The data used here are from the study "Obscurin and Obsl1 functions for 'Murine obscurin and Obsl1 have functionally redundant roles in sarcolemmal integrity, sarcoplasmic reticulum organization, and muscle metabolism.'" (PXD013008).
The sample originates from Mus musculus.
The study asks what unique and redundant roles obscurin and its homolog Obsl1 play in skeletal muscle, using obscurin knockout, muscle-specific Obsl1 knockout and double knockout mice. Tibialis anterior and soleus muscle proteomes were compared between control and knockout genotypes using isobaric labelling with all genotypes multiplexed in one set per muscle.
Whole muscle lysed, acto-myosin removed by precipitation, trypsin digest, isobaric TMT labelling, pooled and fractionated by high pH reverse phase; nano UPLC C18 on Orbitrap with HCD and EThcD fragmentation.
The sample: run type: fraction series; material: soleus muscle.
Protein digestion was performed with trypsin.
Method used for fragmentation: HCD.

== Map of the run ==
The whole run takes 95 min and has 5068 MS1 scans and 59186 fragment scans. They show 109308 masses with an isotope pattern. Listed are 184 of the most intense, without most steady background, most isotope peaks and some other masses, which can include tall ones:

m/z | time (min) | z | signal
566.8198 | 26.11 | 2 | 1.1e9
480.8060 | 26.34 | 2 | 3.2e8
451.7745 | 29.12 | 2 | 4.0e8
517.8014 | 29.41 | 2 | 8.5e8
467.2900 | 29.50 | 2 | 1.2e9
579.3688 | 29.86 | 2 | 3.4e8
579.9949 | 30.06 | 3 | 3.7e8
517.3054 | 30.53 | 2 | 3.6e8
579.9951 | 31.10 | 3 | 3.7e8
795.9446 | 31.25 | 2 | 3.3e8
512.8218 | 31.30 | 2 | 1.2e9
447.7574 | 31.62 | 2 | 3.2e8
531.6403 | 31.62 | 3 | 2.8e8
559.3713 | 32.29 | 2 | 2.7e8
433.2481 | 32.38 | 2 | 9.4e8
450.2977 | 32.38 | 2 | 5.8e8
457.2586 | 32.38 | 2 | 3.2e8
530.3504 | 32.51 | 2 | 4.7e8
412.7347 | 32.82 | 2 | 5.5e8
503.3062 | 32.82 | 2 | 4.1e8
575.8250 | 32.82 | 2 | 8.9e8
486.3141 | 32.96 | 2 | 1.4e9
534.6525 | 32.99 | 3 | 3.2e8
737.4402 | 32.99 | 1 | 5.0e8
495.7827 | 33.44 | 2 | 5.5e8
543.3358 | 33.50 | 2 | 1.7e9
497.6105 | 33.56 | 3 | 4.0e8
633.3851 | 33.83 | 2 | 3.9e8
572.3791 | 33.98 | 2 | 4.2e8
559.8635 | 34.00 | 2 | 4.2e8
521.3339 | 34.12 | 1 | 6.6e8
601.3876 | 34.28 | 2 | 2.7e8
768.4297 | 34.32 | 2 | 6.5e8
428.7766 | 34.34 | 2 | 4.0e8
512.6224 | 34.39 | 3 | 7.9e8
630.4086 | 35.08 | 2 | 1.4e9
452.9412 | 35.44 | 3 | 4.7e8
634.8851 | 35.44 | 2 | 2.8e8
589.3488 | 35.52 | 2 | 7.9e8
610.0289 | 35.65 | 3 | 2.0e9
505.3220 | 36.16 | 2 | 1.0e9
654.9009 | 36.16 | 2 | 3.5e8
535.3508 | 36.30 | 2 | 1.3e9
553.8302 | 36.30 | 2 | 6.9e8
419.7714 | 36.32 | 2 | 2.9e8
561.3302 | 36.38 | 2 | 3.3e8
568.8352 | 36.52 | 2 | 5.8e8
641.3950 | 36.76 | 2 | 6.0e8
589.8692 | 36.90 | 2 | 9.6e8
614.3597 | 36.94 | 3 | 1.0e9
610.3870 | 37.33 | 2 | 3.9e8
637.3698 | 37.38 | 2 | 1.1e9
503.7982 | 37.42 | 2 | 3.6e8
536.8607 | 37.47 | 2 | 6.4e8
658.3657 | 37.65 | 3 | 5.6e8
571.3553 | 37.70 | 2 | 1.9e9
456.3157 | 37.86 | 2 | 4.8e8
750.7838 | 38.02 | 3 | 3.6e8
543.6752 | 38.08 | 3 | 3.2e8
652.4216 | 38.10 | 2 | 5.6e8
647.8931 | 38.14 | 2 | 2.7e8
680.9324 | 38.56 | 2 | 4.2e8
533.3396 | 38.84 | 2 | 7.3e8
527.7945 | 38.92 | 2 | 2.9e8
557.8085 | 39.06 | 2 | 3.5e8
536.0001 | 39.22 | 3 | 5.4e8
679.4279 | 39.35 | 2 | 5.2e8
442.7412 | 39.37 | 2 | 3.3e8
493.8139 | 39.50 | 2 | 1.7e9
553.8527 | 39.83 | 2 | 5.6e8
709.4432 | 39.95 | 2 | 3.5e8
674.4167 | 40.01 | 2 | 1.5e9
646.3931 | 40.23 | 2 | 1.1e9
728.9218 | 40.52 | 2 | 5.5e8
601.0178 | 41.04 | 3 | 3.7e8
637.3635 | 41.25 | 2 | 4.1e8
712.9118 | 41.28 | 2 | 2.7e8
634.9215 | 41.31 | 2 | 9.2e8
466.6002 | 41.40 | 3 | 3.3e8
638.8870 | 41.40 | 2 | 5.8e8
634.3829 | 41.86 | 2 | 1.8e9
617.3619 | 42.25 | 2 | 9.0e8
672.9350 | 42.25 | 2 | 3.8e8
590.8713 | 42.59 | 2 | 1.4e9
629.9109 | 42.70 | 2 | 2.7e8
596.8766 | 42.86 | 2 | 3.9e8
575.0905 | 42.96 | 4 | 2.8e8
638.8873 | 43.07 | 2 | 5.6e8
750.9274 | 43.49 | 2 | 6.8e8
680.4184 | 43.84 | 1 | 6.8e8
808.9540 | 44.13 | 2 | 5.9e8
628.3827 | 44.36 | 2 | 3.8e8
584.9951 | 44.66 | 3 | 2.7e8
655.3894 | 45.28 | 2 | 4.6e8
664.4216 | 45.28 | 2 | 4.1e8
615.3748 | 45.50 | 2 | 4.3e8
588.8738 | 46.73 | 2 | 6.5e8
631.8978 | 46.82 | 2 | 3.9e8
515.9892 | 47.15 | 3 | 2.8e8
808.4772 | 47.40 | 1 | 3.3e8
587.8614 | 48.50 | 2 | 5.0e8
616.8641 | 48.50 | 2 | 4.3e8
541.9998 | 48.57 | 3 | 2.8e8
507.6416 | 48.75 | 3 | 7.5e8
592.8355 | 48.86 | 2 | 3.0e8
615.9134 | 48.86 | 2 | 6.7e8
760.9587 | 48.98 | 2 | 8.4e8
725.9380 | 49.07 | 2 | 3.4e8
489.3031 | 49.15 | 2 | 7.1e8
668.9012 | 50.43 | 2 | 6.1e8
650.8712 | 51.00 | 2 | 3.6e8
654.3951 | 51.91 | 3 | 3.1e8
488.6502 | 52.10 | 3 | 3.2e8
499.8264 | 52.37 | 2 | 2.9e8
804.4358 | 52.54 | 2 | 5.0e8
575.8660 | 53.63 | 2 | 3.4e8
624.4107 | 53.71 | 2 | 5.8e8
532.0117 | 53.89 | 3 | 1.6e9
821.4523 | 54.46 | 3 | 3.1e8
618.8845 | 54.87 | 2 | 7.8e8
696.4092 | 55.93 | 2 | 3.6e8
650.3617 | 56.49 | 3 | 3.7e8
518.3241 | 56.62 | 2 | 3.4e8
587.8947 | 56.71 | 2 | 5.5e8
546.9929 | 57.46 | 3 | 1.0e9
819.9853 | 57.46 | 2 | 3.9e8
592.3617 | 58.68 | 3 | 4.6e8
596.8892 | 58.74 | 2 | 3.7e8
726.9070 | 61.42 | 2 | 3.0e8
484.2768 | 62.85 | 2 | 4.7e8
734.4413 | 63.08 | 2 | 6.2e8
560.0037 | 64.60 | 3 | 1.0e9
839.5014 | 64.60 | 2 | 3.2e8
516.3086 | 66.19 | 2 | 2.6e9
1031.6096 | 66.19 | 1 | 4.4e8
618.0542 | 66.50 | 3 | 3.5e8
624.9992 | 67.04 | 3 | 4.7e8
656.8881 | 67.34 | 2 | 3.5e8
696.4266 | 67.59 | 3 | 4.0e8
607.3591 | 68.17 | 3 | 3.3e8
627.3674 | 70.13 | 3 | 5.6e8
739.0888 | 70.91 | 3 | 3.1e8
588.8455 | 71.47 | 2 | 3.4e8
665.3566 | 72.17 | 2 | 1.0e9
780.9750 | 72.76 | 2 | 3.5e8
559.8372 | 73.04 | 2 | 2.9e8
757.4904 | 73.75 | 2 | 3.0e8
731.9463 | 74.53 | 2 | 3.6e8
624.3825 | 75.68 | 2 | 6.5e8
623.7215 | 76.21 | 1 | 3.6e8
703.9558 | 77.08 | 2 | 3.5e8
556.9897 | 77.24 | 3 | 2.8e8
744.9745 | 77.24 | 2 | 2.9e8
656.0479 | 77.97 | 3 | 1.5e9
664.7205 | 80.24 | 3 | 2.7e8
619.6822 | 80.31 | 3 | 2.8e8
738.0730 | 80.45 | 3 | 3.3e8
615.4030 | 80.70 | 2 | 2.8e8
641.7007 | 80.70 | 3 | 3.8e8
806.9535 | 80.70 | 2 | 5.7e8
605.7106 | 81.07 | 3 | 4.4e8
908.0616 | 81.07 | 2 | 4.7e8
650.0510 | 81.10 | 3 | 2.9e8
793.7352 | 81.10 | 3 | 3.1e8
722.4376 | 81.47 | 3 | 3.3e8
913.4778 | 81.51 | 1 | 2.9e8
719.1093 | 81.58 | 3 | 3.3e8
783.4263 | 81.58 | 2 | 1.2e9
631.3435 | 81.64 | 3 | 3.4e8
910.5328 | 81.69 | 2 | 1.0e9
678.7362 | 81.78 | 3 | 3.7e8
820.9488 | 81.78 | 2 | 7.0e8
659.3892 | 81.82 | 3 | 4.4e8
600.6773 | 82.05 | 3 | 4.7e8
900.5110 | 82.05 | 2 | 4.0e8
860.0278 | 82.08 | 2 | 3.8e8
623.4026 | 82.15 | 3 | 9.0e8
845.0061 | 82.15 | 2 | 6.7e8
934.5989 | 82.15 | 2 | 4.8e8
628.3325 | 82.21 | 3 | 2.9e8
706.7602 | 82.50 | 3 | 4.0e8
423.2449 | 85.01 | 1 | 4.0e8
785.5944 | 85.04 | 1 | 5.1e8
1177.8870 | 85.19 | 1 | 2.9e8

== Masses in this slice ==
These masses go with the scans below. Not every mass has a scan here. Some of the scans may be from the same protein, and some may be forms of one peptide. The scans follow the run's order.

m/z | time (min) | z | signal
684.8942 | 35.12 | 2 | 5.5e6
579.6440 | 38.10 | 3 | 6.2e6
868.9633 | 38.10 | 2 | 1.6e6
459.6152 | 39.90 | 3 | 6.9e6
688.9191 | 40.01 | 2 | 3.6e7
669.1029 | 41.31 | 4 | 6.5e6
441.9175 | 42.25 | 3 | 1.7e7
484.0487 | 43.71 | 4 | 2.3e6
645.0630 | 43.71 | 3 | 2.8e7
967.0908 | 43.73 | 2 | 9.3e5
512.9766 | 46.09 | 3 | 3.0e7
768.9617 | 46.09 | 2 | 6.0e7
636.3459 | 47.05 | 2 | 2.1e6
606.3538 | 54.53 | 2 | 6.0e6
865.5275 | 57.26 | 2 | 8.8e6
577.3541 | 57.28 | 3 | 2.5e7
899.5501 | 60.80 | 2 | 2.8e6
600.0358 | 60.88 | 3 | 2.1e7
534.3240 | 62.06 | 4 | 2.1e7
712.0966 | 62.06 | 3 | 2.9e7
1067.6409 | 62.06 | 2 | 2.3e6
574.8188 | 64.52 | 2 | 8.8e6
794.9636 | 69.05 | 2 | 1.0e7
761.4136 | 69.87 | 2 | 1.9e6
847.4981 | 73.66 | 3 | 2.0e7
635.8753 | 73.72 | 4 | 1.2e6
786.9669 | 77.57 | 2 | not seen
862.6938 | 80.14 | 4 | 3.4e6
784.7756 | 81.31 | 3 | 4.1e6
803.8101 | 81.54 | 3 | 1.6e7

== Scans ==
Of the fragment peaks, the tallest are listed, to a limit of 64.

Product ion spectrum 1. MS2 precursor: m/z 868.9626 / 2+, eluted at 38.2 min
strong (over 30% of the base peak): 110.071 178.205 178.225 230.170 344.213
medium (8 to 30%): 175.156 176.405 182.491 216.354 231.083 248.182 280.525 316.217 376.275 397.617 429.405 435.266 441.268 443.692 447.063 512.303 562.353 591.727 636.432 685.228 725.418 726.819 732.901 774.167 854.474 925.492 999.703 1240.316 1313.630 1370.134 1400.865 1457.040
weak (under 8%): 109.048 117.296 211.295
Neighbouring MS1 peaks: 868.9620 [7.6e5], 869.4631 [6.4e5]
Peak assignments: 110.071 = H immonium, 230.170 = intact tag, 316.217 = a1, 344.213 = b1, 376.275 = y1, 441.268 = b2, 512.303 = b3, 562.353 = y2, 725.418 = y3, 854.474 = y4, 925.492 = y5
Leading candidate: (+229.16)-NPAHYAEYWK(+229.16) (prob. 99%)

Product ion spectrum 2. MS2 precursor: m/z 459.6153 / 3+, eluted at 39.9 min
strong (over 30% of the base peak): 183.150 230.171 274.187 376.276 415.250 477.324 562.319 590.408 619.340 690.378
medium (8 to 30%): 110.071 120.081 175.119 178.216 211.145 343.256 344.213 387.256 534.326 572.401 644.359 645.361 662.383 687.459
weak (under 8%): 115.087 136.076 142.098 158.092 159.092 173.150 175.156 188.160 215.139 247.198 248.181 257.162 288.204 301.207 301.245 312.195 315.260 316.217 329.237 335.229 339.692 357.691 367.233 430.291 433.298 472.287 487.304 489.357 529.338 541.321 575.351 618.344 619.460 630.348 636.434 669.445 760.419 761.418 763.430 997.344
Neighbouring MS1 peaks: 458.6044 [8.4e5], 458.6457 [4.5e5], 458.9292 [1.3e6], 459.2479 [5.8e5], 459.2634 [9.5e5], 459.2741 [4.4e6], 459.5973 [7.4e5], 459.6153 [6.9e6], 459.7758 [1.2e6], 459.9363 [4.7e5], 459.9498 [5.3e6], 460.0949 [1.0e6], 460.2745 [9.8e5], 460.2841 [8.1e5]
Peak assignments: 120.081 = F immonium, 183.150 = int. PL-CO, 211.145 = int. PL, 215.139 = int. LT, 230.171 = intact tag, 316.217 = a1, 335.229 = y4-H2O²⁺, 344.213 = b1, 376.276 = y1, 387.256 = a2, 415.250 = b2, 477.324 = y2, 534.326 = a3, 562.319 = b3, 572.401 = y3-H2O, 590.408 = y3, 619.340 = b4, 662.383 = a5, 669.445 = y4-H2O, 687.459 = y4, 690.378 = b5
Leading candidate: (+229.16)-NAFGAPLTK(+229.16) (prob. 99%)

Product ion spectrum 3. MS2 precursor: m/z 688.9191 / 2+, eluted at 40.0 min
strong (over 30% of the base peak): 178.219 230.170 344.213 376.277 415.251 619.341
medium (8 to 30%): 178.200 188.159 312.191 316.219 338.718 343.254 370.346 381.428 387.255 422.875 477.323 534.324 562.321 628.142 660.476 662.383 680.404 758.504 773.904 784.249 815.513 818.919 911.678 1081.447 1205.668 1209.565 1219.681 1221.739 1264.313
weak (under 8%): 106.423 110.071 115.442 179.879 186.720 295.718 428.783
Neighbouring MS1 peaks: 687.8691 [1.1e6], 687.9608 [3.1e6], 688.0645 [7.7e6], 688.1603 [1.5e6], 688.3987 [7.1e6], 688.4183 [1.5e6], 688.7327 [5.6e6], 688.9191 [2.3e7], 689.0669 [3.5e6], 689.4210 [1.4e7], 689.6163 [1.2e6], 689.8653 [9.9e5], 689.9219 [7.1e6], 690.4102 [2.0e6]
The same neutral mass as scan 2, in a different charge state and at about the same time. The peaks in common include that scan's b1, b2, b3, b4, y1 and y2.
Peak assignments: 230.170 = intact tag, 312.191 = int. PLT, 316.219 = a1, 344.213 = b1, 376.277 = y1, 387.255 = a2, 415.251 = b2, 477.323 = y2, 534.324 = a3, 562.321 = b3, 619.341 = b4, 680.404 = p-NH3²⁺, 758.504 = y5, 815.513 = y6
Leading candidate: (+229.16)-NAFGAPLTK(+229.16) (prob. 99%)

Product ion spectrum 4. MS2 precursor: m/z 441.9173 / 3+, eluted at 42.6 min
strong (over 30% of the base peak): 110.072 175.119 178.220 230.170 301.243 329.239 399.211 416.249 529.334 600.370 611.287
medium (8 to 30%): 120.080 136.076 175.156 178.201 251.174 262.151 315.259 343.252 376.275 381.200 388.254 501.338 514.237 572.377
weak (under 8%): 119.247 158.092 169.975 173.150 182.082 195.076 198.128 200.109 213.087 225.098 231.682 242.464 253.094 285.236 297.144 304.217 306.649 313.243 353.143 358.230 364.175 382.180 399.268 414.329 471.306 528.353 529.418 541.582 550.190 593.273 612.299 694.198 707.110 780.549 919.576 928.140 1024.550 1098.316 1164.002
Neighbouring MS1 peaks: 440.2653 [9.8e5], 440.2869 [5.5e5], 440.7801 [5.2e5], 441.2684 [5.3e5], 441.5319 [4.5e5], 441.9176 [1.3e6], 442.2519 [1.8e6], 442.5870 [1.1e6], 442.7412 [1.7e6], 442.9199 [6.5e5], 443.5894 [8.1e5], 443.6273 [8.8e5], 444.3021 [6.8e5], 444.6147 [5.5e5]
Peak assignments: 110.072 = H immonium, 158.092 = y1-NH3, 175.119 = y1, 200.109 = y3²⁺, 213.087 = int. PD, 225.098 = int. HS, 230.170 = intact tag, 253.094 = int. DH, 262.151 = y2, 297.144 = y5-H2O²⁺, 381.200 = y3-H2O, 382.180 = y3-NH3, 388.254 = a1, 399.211 = y3, 416.249 = b1, 501.338 = a2, 514.237 = y4, 529.334 = b2, 572.377 = a3, 593.273 = y5-H2O, 600.370 = b3, 611.287 = y5
Leading candidate: (+229.16)-WLAIPDHSR (prob. 99%)

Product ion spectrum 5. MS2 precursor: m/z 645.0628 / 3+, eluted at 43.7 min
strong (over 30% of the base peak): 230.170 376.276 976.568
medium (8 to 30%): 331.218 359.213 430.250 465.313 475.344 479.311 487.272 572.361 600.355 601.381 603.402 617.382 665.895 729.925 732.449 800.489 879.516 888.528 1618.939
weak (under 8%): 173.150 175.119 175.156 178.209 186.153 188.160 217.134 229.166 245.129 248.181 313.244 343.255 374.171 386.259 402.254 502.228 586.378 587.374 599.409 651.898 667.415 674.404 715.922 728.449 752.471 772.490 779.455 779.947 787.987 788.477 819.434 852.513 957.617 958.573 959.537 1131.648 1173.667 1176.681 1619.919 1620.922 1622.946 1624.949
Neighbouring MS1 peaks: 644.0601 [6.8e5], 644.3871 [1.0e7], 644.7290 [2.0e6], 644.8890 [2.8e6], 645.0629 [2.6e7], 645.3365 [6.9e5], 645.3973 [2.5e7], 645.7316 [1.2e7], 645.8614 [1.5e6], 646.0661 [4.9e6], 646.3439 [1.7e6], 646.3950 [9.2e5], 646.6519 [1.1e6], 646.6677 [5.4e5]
Peak assignments: 217.134 = int. PF-CO, 230.170 = intact tag, 245.129 = int. PF, 331.218 = a1, 359.213 = b1, 374.171 = int. PFE, 376.276 = y1, 402.254 = a2, 430.250 = b2, 475.344 = y2, 479.311 = b5²⁺, 487.272 = b3, 502.228 = int. PFEQ, 572.361 = a4, 586.378 = y3-NH3, 599.409 = int. AGLK(+229.16), 600.355 = b4, 603.402 = y3, 665.895 = b8²⁺, 667.415 = y7²⁺, 729.925 = b9²⁺, 732.449 = y4, 752.471 = y9²⁺, 779.455 = b10²⁺, 787.987 = y10²⁺, 879.516 = y5, 957.617 = b5, 959.537 = y6-NH3, 976.568 = y6
Leading candidate: (+229.16)-EAGLK(+229.16)PFEQVK(+229.16) (prob. 99%)

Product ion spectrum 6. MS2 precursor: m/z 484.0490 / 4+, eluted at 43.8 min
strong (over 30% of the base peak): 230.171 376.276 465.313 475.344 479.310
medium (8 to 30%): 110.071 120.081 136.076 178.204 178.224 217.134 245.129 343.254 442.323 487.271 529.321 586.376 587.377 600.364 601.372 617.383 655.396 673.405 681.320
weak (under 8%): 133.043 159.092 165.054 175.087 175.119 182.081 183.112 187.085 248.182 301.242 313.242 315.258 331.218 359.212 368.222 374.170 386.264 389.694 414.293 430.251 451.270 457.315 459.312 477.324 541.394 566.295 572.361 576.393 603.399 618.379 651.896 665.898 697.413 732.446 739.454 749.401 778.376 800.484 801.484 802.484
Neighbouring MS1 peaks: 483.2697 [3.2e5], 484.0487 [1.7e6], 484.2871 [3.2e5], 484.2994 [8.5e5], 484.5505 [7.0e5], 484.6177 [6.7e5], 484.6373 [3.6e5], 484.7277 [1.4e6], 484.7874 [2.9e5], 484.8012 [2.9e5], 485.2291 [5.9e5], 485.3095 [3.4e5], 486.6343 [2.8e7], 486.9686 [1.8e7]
The same neutral mass as scan 5, in a different charge state and at about the same time. Shared peaks include that scan's b3, b4, b5²⁺, b8²⁺, y1, y2, y3 and y4.
Peak assignments: 120.081 = F immonium, 217.134 = int. PF-CO, 230.171 = intact tag, 245.129 = int. PF, 331.218 = a1, 359.212 = b1, 374.170 = int. PFE, 376.276 = y1, 430.251 = b2, 475.344 = y2, 479.310 = b5²⁺, 487.271 = b3, 572.361 = a4, 586.376 = y3-NH3, 600.364 = b4, 601.372 = b7²⁺, 603.399 = y3, 665.898 = b8²⁺, 732.446 = y4
Leading candidate: (+229.16)-EAGLK(+229.16)PFEQVK(+229.16) (prob. 99%)

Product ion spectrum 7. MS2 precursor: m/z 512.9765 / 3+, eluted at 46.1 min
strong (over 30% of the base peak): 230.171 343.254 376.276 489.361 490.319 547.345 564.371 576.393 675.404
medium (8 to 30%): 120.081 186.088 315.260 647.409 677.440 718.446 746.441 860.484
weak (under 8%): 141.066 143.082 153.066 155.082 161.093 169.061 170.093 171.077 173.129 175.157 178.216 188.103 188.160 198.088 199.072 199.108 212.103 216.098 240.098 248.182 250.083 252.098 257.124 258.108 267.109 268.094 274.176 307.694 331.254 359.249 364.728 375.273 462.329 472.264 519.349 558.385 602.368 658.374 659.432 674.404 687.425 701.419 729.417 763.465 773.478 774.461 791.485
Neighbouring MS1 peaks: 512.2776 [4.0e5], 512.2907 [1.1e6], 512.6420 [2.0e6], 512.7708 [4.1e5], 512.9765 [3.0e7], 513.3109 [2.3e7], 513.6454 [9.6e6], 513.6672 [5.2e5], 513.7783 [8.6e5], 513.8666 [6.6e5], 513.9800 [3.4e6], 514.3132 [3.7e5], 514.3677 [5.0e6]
Peak assignments: 120.081 = F immonium, 186.088 = int. GQ, 188.103 = int. NT-CO, 198.088 = int. NT-H2O, 216.098 = int. NT, 230.171 = intact tag, 257.124 = int. GQA, 315.260 = a1, 343.254 = b1, 359.249 = y1-NH3, 376.276 = y1, 462.329 = a2, 489.361 = y2, 490.319 = b2, 519.349 = a3, 547.345 = b3, 558.385 = y3-H2O, 576.393 = y3, 647.409 = a4, 658.374 = b4-NH3, 659.432 = y4-H2O, 675.404 = b4, 677.440 = y4, 718.446 = a5, 729.417 = b5-NH3, 746.441 = b5, 773.478 = y5-H2O, 774.461 = y5-NH3, 791.485 = y5, 860.484 = b6
Leading candidate: (+229.16)-IFGQANTSLK(+229.16) (prob. 99%)

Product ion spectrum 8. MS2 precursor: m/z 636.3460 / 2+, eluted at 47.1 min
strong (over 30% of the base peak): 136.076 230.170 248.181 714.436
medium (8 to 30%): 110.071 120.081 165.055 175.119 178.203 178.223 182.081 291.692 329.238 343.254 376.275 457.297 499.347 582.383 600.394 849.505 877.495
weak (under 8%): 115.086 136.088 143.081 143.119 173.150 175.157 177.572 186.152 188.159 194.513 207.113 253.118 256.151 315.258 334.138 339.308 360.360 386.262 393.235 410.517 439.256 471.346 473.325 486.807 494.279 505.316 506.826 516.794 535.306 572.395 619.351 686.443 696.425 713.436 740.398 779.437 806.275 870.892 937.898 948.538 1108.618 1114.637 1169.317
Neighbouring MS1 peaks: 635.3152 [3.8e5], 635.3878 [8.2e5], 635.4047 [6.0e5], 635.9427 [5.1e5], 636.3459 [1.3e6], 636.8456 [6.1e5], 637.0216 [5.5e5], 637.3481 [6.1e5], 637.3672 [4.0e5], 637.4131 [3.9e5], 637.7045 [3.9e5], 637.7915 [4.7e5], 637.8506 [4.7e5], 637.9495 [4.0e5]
Peak assignments: 136.076 = Y immonium, 182.081 = y1, 230.170 = intact tag, 253.118 = y2, 329.238 = b1, 386.262 = b2, 471.346 = a3, 499.347 = b3, 572.395 = a4, 582.383 = b4-H2O, 600.394 = b4, 686.443 = a5, 696.425 = b5-H2O, 714.436 = b5, 849.505 = a6, 877.495 = b6, 948.538 = b7
Leading candidate: (+229.16)-VGLTNYAAAY (prob. 99%)

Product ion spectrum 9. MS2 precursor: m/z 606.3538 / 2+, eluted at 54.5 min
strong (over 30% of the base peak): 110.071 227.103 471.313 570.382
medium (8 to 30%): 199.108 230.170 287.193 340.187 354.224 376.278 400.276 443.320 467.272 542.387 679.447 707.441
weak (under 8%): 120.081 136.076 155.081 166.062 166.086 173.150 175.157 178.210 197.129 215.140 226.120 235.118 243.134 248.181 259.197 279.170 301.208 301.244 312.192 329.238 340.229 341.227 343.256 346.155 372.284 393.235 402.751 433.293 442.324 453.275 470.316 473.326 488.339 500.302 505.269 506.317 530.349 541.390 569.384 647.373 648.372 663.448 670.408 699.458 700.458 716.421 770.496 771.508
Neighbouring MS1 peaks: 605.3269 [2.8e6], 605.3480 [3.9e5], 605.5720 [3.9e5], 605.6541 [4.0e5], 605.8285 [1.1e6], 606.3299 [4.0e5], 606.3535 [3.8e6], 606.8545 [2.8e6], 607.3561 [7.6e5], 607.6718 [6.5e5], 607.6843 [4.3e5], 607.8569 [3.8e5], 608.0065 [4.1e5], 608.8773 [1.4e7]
Peak assignments: 110.071 = H immonium, 120.081 = F immonium, 166.086 = y1, 199.108 = int. PE-CO, 215.140 = int. EL-CO, 227.103 = int. PE, 230.170 = intact tag, 235.118 = int. HP, 243.134 = int. EL, 259.197 = a1, 279.170 = y2, 287.193 = b1, 340.187 = int. PEL, 354.224 = b5²⁺, 372.284 = a2, 400.276 = b2, 402.751 = b6²⁺, 443.320 = a3, 467.272 = b7²⁺, 471.313 = b3, 505.269 = y4, 542.387 = a4, 570.382 = b4, 679.447 = a5, 707.441 = b5
Leading candidate: (+229.16)-GIAVHPELF (prob. 99%)

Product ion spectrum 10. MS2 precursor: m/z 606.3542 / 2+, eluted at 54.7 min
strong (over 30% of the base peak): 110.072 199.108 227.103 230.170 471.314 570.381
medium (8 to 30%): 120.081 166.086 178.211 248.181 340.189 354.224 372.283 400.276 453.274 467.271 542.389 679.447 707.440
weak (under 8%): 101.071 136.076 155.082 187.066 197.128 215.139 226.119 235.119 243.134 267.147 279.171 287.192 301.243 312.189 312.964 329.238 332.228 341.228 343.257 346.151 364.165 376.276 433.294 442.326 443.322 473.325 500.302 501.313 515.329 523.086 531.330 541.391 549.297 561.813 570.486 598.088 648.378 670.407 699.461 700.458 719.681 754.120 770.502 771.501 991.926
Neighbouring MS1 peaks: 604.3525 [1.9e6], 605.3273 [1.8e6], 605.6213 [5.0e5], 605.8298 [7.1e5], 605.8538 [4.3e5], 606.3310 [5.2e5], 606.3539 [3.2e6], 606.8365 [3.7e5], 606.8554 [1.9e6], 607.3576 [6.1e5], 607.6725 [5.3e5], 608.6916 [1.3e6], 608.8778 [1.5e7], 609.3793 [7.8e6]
Same precursor as scan 9 and at about the same time. Shared peaks include that scan's b2, b3, b4, b5, b5²⁺, b7²⁺, y1 and y2.
Peak assignments: 110.072 = H immonium, 120.081 = F immonium, 166.086 = y1, 199.108 = int. PE-CO, 215.139 = int. EL-CO, 227.103 = int. PE, 230.170 = intact tag, 235.119 = int. HP, 243.134 = int. EL, 279.171 = y2, 287.192 = b1, 340.189 = int. PEL, 354.224 = b5²⁺, 372.283 = a2, 400.276 = b2, 443.322 = a3, 467.271 = b7²⁺, 471.314 = b3, 542.389 = a4, 570.381 = b4, 679.447 = a5, 707.440 = b5
Leading candidate: (+229.16)-GIAVHPELF (prob. 99%)

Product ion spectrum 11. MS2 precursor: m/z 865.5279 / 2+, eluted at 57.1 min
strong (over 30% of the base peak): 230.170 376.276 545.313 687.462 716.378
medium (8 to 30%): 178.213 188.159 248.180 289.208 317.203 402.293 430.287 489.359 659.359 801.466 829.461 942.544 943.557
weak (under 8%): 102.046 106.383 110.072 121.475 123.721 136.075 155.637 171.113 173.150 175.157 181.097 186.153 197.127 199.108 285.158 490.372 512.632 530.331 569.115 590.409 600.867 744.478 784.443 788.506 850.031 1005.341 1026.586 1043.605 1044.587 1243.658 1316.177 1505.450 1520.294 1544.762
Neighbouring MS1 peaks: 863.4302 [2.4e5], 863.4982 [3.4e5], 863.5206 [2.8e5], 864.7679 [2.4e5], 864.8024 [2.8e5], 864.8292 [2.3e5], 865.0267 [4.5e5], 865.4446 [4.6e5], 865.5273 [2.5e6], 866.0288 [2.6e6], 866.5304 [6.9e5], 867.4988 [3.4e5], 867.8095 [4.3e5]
Peak assignments: 171.113 = int. GL, 181.097 = int. TP-H2O, 199.108 = int. TP, 230.170 = intact tag, 285.158 = int. NGL, 289.208 = a1, 317.203 = b1, 376.276 = y1, 402.293 = a2, 430.287 = b2, 489.359 = y2, 545.313 = b3, 590.409 = y3, 659.359 = b4, 687.462 = y4, 716.378 = b5, 788.506 = y5, 801.466 = a6, 829.461 = b6, 942.544 = b7, 1043.605 = b8
Leading candidate: (+229.16)-SIDNGLLTPTLK(+229.16) (prob. 99%)

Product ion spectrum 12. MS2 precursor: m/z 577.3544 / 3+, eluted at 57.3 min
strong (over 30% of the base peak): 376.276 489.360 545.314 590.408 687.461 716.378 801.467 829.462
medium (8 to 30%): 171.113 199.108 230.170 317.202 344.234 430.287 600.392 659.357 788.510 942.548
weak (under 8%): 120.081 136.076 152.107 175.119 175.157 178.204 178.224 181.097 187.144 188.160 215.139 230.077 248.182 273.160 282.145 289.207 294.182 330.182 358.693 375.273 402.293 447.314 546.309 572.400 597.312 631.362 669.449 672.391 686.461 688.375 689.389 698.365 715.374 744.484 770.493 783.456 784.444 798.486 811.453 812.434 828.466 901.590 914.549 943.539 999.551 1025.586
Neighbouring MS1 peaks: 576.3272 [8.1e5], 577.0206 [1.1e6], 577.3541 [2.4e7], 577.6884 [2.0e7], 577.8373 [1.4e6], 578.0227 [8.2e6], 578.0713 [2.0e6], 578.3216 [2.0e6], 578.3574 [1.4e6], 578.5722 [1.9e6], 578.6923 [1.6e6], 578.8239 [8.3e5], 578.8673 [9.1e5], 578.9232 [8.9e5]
The same neutral mass as scan 11, in a different charge state and at about the same time. Shared peaks include scan 11's b5, b6, b7, y1, y2, y3, y4 and y5.
Peak assignments: 171.113 = int. GL, 181.097 = int. TP-H2O, 187.144 = int. LT-CO, 199.108 = int. TP, 215.139 = int. LT, 230.077 = int. DN, 230.170 = intact tag, 289.207 = a1, 317.202 = b1, 344.234 = y4²⁺, 376.276 = y1, 402.293 = a2, 430.287 = b2, 489.360 = y2, 545.314 = b3, 572.400 = y3-H2O, 590.408 = y3, 631.362 = a4, 659.357 = b4, 669.449 = y4-H2O, 687.461 = y4, 698.365 = b5-H2O, 716.378 = b5, 770.493 = y5-H2O, 788.510 = y5, 801.467 = a6, 811.453 = b6-H2O, 812.434 = b6-NH3, 829.462 = b6, 901.590 = y6, 914.549 = a7, 942.548 = b7, 1025.586 = b8-H2O
Leading candidate: (+229.16)-SIDNGLLTPTLK(+229.16) (prob. 99%)

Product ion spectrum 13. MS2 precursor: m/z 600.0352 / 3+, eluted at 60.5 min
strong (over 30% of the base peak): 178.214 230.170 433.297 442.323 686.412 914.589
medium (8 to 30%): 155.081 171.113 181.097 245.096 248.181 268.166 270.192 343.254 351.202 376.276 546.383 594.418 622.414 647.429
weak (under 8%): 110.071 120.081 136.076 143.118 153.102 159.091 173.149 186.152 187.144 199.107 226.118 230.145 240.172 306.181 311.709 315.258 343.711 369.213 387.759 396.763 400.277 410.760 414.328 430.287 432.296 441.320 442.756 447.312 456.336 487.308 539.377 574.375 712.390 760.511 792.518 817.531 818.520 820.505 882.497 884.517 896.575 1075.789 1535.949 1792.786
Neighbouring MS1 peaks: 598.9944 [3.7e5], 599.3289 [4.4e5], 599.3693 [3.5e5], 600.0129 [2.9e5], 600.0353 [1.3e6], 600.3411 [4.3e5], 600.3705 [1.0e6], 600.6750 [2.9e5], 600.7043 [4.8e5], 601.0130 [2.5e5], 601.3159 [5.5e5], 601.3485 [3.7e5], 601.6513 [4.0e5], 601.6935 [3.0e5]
Peak assignments: 143.118 = int. GL-CO, 155.081 = int. PG, 171.113 = int. GL, 181.097 = int. PT-H2O, 199.107 = int. PT, 230.170 = intact tag, 245.096 = int. PM(+15.99), 268.166 = int. PGL, 315.258 = a1, 343.254 = b1, 369.213 = int. TPGL, 376.276 = y1, 414.328 = a2, 433.297 = y2, 442.323 = b2, 539.377 = b3, 546.383 = y3, 622.414 = b4-CH4SO, 647.429 = y4, 686.412 = b4, 760.511 = y5, 817.531 = y6, 884.517 = b6, 896.575 = y7-H2O, 914.589 = y7
Leading candidate: (+229.16)-LVPM(+15.99)PTPGLTLGK(+229.16) (prob. 99%)

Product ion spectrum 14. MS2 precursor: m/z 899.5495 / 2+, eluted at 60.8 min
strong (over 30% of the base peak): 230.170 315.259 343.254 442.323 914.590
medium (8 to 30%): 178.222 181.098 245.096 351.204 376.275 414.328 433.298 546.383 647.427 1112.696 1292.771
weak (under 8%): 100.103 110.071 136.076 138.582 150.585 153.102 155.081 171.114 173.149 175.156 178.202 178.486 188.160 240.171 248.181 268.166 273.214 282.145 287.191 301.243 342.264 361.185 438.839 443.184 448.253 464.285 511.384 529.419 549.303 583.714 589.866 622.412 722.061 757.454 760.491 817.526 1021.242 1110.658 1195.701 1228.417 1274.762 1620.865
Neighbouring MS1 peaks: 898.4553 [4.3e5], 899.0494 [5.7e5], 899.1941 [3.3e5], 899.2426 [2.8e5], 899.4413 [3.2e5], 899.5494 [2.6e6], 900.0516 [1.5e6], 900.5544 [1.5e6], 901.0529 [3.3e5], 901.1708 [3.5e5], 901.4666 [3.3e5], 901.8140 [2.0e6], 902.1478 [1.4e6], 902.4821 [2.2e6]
The same neutral mass as scan 13, in a different charge state and at about the same time. Shared peaks include that scan's b1, b2, y1, y2, y3, y4, y6 and y7.
Peak assignments: 155.081 = int. PG, 171.114 = int. GL, 230.170 = intact tag, 245.096 = int. PM(+15.99), 268.166 = int. PGL, 315.259 = a1, 343.254 = b1, 376.275 = y1, 414.328 = a2, 433.298 = y2, 442.323 = b2, 511.384 = a3, 546.383 = y3, 622.412 = b4-CH4SO, 647.427 = y4, 817.526 = y6, 914.590 = y7, 1112.696 = y9, 1292.771 = y11-CH4SO
Leading candidate: (+229.16)-LVPM(+15.99)PTPGLTLGK(+229.16) (prob. 98%)

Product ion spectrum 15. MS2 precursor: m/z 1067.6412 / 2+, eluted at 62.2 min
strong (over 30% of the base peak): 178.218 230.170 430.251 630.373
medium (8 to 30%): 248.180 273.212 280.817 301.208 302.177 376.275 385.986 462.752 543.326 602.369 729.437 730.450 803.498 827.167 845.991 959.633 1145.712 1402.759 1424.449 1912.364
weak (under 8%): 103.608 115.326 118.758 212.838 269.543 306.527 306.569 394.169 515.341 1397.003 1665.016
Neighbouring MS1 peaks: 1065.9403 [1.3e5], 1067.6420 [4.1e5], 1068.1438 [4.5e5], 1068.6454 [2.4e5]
Peak assignments: 230.170 = intact tag, 273.212 = a1, 301.208 = b1, 376.275 = y1, 430.251 = b2, 515.341 = a3, 543.326 = b3, 602.369 = y3, 630.373 = b4, 729.437 = b5, 959.633 = y4, 1145.712 = y6
Leading candidate: (+229.16)-AELSVIFADK(+229.16)PEK(+229.16) (prob. 99%)

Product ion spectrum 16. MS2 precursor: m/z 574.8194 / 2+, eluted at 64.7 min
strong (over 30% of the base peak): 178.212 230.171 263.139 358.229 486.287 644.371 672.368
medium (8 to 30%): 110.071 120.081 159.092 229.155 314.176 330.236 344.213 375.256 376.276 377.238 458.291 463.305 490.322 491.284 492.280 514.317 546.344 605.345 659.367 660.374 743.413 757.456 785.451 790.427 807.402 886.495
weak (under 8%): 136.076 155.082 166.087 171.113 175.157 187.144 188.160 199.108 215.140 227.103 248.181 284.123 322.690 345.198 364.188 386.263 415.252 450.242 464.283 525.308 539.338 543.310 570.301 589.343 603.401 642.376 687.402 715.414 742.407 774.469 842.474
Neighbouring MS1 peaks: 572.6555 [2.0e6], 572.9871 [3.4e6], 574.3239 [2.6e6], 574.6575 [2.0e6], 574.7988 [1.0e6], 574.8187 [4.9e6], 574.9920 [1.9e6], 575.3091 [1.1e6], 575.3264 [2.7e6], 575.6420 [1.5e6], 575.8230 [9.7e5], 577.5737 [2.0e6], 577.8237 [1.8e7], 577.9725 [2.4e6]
Peak assignments: 120.081 = F immonium, 159.092 = W immonium, 166.087 = y1, 171.113 = int. TP-CO, 187.144 = int. IT-CO, 199.108 = int. TP, 215.140 = int. IT, 230.171 = intact tag, 263.139 = y2, 330.236 = a1, 358.229 = b1, 364.188 = y3, 458.291 = a2, 486.287 = b2, 644.371 = a3, 672.368 = b3, 757.456 = a4, 785.451 = b4, 886.495 = b5
Leading candidate: (+229.16)-QQWITPF (prob. 95%)

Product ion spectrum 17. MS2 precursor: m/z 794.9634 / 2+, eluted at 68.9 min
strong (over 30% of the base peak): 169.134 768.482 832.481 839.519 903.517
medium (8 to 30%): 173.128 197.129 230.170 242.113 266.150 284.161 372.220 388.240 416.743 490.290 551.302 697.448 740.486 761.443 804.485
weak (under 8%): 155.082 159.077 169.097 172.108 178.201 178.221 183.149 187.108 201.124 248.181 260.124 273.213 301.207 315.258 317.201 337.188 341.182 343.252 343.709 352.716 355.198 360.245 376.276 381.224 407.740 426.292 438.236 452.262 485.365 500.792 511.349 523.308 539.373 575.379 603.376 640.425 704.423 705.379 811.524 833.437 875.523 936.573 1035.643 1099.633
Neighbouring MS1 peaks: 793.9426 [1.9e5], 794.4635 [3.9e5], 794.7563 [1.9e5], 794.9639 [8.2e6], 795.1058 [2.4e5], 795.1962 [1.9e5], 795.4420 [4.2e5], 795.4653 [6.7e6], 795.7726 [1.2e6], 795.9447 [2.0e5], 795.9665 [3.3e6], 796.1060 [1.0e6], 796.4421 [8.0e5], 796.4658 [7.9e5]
Peak assignments: 230.170 = intact tag, 242.113 = int. SAT-H2O, 260.124 = int. SAT, 266.150 = int. PVS-H2O, 284.161 = int. PVS, 315.258 = a1, 343.252 = b1, 355.198 = int. APVS, 426.292 = b2-CH4SO, 490.290 = b2, 539.373 = b3-CH4SO, 575.379 = a3, 603.376 = b3, 640.425 = b4-CH4SO, 697.448 = b5-CH4SO, 704.423 = b4, 761.443 = b5, 768.482 = b6-CH4SO, 804.485 = a6, 832.481 = b6, 839.519 = b7-CH4SO, 875.523 = a7, 903.517 = b7, 936.573 = b8-CH4SO, 1035.643 = b9-CH4SO, 1099.633 = b9
Leading candidate: (+229.16)-LM(+15.99)ITGAAPVSATVL (prob. 99%)

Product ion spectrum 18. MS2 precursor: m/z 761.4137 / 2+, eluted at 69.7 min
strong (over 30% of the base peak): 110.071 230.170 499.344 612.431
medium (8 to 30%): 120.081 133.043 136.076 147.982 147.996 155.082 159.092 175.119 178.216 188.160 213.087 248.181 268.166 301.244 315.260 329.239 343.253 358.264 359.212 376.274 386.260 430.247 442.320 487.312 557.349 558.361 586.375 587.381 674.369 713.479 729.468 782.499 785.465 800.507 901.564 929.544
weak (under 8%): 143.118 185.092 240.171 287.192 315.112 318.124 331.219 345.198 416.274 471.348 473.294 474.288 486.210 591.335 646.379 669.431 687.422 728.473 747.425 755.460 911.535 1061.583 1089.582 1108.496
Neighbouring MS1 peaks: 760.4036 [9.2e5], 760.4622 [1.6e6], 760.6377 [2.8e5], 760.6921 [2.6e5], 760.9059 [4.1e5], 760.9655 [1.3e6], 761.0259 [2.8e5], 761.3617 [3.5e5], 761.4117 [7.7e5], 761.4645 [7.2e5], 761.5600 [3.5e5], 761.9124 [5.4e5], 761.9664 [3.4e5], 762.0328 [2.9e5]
Peak assignments: 120.081 = F immonium, 133.043 = C(cam) immonium, 230.170 = intact tag, 268.166 = int. PGI, 287.192 = b1, 315.112 = int. C(+57.02)PG, 358.264 = a2, 386.260 = b2, 471.348 = a3, 499.344 = b3, 612.431 = b4, 713.479 = b5, 782.499 = b6-H2O, 800.507 = b6, 911.535 = b7-H2O, 929.544 = b7, 1061.583 = a8, 1089.582 = b8
Leading candidate: (+229.16)-GVILTSEC(+57.02)PGIF (prob. 99%)

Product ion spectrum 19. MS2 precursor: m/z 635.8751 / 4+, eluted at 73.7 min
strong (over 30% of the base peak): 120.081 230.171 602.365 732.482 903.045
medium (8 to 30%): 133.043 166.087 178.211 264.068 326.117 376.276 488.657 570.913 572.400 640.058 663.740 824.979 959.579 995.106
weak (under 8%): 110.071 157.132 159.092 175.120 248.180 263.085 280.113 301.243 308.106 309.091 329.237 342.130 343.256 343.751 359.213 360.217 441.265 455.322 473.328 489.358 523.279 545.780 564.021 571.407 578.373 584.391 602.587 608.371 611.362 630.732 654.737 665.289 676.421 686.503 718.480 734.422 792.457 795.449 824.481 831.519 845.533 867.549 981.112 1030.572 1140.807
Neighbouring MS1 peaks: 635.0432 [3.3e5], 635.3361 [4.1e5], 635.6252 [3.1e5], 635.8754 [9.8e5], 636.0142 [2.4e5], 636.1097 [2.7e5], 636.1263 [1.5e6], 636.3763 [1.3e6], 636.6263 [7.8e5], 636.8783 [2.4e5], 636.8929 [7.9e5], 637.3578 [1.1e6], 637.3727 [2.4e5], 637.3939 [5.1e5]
Peak assignments: 120.081 = F immonium, 133.043 = C(cam) immonium, 166.087 = y1, 230.171 = intact tag, 301.243 = a1, 308.106 = y2-H2O, 326.117 = y2, 329.237 = b1, 342.130 = int. PED, 343.751 = b2²⁺, 455.322 = int. K(+229.16)P, 488.657 = b7³⁺, 564.021 = b9³⁺, 570.913 = b4²⁺, 602.365 = b10³⁺, 640.058 = b11³⁺, 663.740 = b12³⁺, 686.503 = b2, 732.482 = b7²⁺, 845.533 = b9²⁺, 903.045 = b10²⁺, 959.579 = b11²⁺, 995.106 = b12²⁺, 1140.807 = b4
Leading candidate: (+229.16)-VK(+229.16)PK(+229.16)PPEPEDLAIIC(+57.02)F (prob. 99%)

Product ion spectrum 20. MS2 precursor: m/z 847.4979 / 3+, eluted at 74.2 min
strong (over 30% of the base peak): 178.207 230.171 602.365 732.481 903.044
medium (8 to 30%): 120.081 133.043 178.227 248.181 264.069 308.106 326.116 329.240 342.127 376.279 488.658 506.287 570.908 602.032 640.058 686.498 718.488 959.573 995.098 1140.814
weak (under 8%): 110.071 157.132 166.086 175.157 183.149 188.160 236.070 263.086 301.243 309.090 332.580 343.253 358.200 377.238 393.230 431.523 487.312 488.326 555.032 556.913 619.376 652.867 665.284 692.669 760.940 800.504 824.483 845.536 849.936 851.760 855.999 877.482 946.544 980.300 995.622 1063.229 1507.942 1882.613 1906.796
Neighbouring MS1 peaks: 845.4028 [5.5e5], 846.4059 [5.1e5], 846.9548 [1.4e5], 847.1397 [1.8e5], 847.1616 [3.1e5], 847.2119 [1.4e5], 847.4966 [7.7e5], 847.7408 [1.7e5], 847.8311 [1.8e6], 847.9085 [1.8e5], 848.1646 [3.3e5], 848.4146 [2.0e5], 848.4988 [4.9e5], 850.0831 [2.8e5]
Same neutral mass as scan 19, at another charge and at about the same time. The peaks in common include that scan's b4²⁺, b7²⁺, b9²⁺, b10²⁺, b11²⁺, b12²⁺, y1 and y2.
Peak assignments: 120.081 = F immonium, 133.043 = C(cam) immonium, 166.086 = y1, 230.171 = intact tag, 301.243 = a1, 308.106 = y2-H2O, 326.116 = y2, 329.240 = b1, 342.127 = int. PED, 570.908 = b4²⁺, 686.498 = b2, 732.481 = b7²⁺, 845.536 = b9²⁺, 903.044 = b10²⁺, 959.573 = b11²⁺, 995.098 = b12²⁺, 1140.814 = b4
Leading candidate: (+229.16)-VK(+229.16)PK(+229.16)PPEPEDLAIIC(+57.02)F (prob. 99%)

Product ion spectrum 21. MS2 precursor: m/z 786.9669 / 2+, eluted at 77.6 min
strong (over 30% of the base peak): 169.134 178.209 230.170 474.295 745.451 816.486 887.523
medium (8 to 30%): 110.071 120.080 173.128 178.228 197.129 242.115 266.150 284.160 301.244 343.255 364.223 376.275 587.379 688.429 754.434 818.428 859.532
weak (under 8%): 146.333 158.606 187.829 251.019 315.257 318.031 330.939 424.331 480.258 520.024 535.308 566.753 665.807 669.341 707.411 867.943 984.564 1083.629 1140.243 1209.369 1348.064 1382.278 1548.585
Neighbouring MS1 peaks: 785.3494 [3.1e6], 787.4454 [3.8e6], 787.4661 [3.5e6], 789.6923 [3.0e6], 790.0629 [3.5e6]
Compared with scan 17, the neutral mass is about 15.99 Da lighter. Recurring here: scan 17's b1. Moved by the same mass: that scan's b2 to 474.295, b3 to 587.379, b4 to 688.429, b5 to 745.451, b6 to 816.486.
Peak assignments: 169.134 = int. PV-CO, 197.129 = int. PV, 230.170 = intact tag, 266.150 = int. PVS-H2O, 284.160 = int. PVS, 315.257 = a1, 343.255 = b1, 474.295 = b2, 587.379 = b3, 688.429 = b4, 745.451 = b5, 816.486 = b6, 859.532 = a7, 887.523 = b7, 984.564 = b8
Leading candidate: (+229.16)-LMITGAAPVSATVL (prob. 99%)

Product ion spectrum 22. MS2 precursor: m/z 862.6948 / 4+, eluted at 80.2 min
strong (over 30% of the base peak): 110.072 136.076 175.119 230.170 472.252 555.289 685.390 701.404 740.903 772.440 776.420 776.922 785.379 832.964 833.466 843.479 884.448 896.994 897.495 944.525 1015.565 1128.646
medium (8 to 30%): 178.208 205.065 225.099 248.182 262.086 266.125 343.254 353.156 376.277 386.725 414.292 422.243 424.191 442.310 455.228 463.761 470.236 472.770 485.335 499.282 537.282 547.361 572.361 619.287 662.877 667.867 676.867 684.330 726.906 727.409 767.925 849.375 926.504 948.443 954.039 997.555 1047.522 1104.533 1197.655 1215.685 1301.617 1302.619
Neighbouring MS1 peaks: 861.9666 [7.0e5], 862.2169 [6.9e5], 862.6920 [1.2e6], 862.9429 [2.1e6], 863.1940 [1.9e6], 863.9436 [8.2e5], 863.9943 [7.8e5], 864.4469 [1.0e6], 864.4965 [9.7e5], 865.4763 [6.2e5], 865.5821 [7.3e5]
Peak assignments: 110.072 = H immonium, 136.076 = Y immonium, 175.119 = y1, 205.065 = int. GM(+15.99), 225.099 = int. SH, 230.170 = intact tag, 262.086 = int. GGM(+15.99), 266.125 = int. HQ, 343.254 = b1, 353.156 = int. SHQ, 414.292 = b2, 424.191 = int. SHQA, 455.228 = y4-NH3, 472.252 = y4, 555.289 = y5-CH4SO, 572.361 = b4, 619.287 = y5, 667.867 = b12-H2O²⁺, 676.867 = b12²⁺, 684.330 = y6-CH4SO, 701.404 = b5, 740.903 = b13²⁺, 772.440 = b6, 776.420 = b14²⁺, 776.922 = b14²⁺ iso1, 785.379 = y7-CH4SO, 832.964 = b15²⁺, 833.466 = b15²⁺ iso1, 843.479 = b7, 849.375 = y7, 884.448 = y8-CH4SO, 896.994 = b16²⁺, 897.495 = b16²⁺ iso1, 944.525 = b8, 948.443 = y8, 997.555 = b9-H2O, 1015.565 = b9, 1104.533 = y10-CH4SO, 1128.646 = b10, 1215.685 = b11
Leading candidate: (+229.16)-LAASEAATAISHQAIQILGGM(+15.99)GYVTEM(+15.99)PAER (prob. 99%)

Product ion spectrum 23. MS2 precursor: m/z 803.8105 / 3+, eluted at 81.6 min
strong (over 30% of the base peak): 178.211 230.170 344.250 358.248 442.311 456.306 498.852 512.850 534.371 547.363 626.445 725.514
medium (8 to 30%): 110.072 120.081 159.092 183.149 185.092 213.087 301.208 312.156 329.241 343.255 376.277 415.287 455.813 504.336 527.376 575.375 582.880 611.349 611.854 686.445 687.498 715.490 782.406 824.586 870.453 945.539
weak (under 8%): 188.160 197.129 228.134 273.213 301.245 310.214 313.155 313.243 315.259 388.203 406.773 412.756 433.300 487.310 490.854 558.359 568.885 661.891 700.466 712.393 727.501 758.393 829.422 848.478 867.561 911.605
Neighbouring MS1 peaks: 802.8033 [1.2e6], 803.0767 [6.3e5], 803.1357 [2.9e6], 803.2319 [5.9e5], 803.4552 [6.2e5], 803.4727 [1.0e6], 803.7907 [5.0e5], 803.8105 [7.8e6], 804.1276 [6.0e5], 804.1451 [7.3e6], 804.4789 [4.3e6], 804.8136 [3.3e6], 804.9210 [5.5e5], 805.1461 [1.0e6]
Peak assignments: 159.092 = W immonium, 230.170 = intact tag, 312.156 = int. VPD, 315.259 = a1, 343.255 = b1, 376.277 = y1, 487.310 = y2-NH3, 504.336 = y2, 527.376 = b3, 575.375 = y3, 626.445 = b4, 725.514 = b5, 824.586 = b6, 848.478 = y5, 945.539 = y6
Leading candidate: (+229.16)-LIAVVVPDVESLPSWAQK(+229.16) (prob. 99%)

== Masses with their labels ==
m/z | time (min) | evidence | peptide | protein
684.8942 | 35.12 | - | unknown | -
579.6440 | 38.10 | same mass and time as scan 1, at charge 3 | (+229.16)-NPAHYAEYWK(+229.16) | Eci1
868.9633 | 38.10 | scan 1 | (+229.16)-NPAHYAEYWK(+229.16) | Eci1
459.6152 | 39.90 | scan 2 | (+229.16)-NAFGAPLTK(+229.16) | Acads
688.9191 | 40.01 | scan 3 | (+229.16)-NAFGAPLTK(+229.16) | Acads
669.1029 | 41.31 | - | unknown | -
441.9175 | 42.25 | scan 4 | (+229.16)-WLAIPDHSR | Eci1
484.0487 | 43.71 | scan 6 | (+229.16)-EAGLK(+229.16)PFEQVK(+229.16) | Acsl1
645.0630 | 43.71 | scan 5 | (+229.16)-EAGLK(+229.16)PFEQVK(+229.16) | Acsl1
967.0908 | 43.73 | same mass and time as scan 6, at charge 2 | (+229.16)-EAGLK(+229.16)PFEQVK(+229.16) | Acsl1
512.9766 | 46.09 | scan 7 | (+229.16)-IFGQANTSLK(+229.16) | Acsl1
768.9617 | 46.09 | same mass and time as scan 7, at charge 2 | (+229.16)-IFGQANTSLK(+229.16) | Acsl1
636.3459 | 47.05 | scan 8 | (+229.16)-VGLTNYAAAY | Rpl5
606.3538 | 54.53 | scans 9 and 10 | (+229.16)-GIAVHPELF | Acsl1
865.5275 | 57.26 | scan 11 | (+229.16)-SIDNGLLTPTLK(+229.16) | Acsl1
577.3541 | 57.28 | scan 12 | (+229.16)-SIDNGLLTPTLK(+229.16) | Acsl1
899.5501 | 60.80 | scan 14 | (+229.16)-LVPM(+15.99)PTPGLTLGK(+229.16) | Acads
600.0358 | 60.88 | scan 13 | (+229.16)-LVPM(+15.99)PTPGLTLGK(+229.16) | Acads
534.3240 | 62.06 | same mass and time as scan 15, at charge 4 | (+229.16)-AELSVIFADK(+229.16)PEK(+229.16) | Acsl1
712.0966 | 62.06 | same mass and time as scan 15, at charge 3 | (+229.16)-AELSVIFADK(+229.16)PEK(+229.16) | Acsl1
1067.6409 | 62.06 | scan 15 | (+229.16)-AELSVIFADK(+229.16)PEK(+229.16) | Acsl1
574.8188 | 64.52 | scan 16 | (+229.16)-QQWITPF | Acads
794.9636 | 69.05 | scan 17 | (+229.16)-LM(+15.99)ITGAAPVSATVL | Acsl1
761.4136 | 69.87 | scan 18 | (+229.16)-GVILTSEC(+57.02)PGIF | Eci1
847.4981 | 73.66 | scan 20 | (+229.16)-VK(+229.16)PK(+229.16)PPEPEDLAIIC(+57.02)F | Acsl1
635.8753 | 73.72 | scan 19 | (+229.16)-VK(+229.16)PK(+229.16)PPEPEDLAIIC(+57.02)F | Acsl1
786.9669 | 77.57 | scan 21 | (+229.16)-LMITGAAPVSATVL | Acsl1
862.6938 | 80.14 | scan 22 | (+229.16)-LAASEAATAISHQAIQILGGM(+15.99)GYVTEM(+15.99)PAER | Acads
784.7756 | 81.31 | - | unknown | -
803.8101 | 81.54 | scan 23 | (+229.16)-LIAVVVPDVESLPSWAQK(+229.16) | Acsl1

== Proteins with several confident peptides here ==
- Scans 1, 4 and 18: 3 peptides of Enoyl-CoA delta isomerase 1, mitochondrial (Eci1, P42125). These scans cover residues 80-91, 104-113 and 230-238 of its 289 residues.
- Scans 2, 3, 13, 14, 16 and 22: 4 peptides of Short-chain specific acyl-CoA dehydrogenase, mitochondrial (Acads, Q07417). These scans cover residues 137-143, 214-226, 298-306 and 350-380 of its 412 residues.
- Scans 5, 6, 7, 9, 10, 11, 12, 15, 17, 19, 20, 21 and 23: 8 peptides of Long-chain-fatty-acid--CoA ligase 1 (Acsl1, P41216). These scans cover residues 194-206, 261-276, 378-387, 431-444, 598-615 and 645-676 of its 699 residues.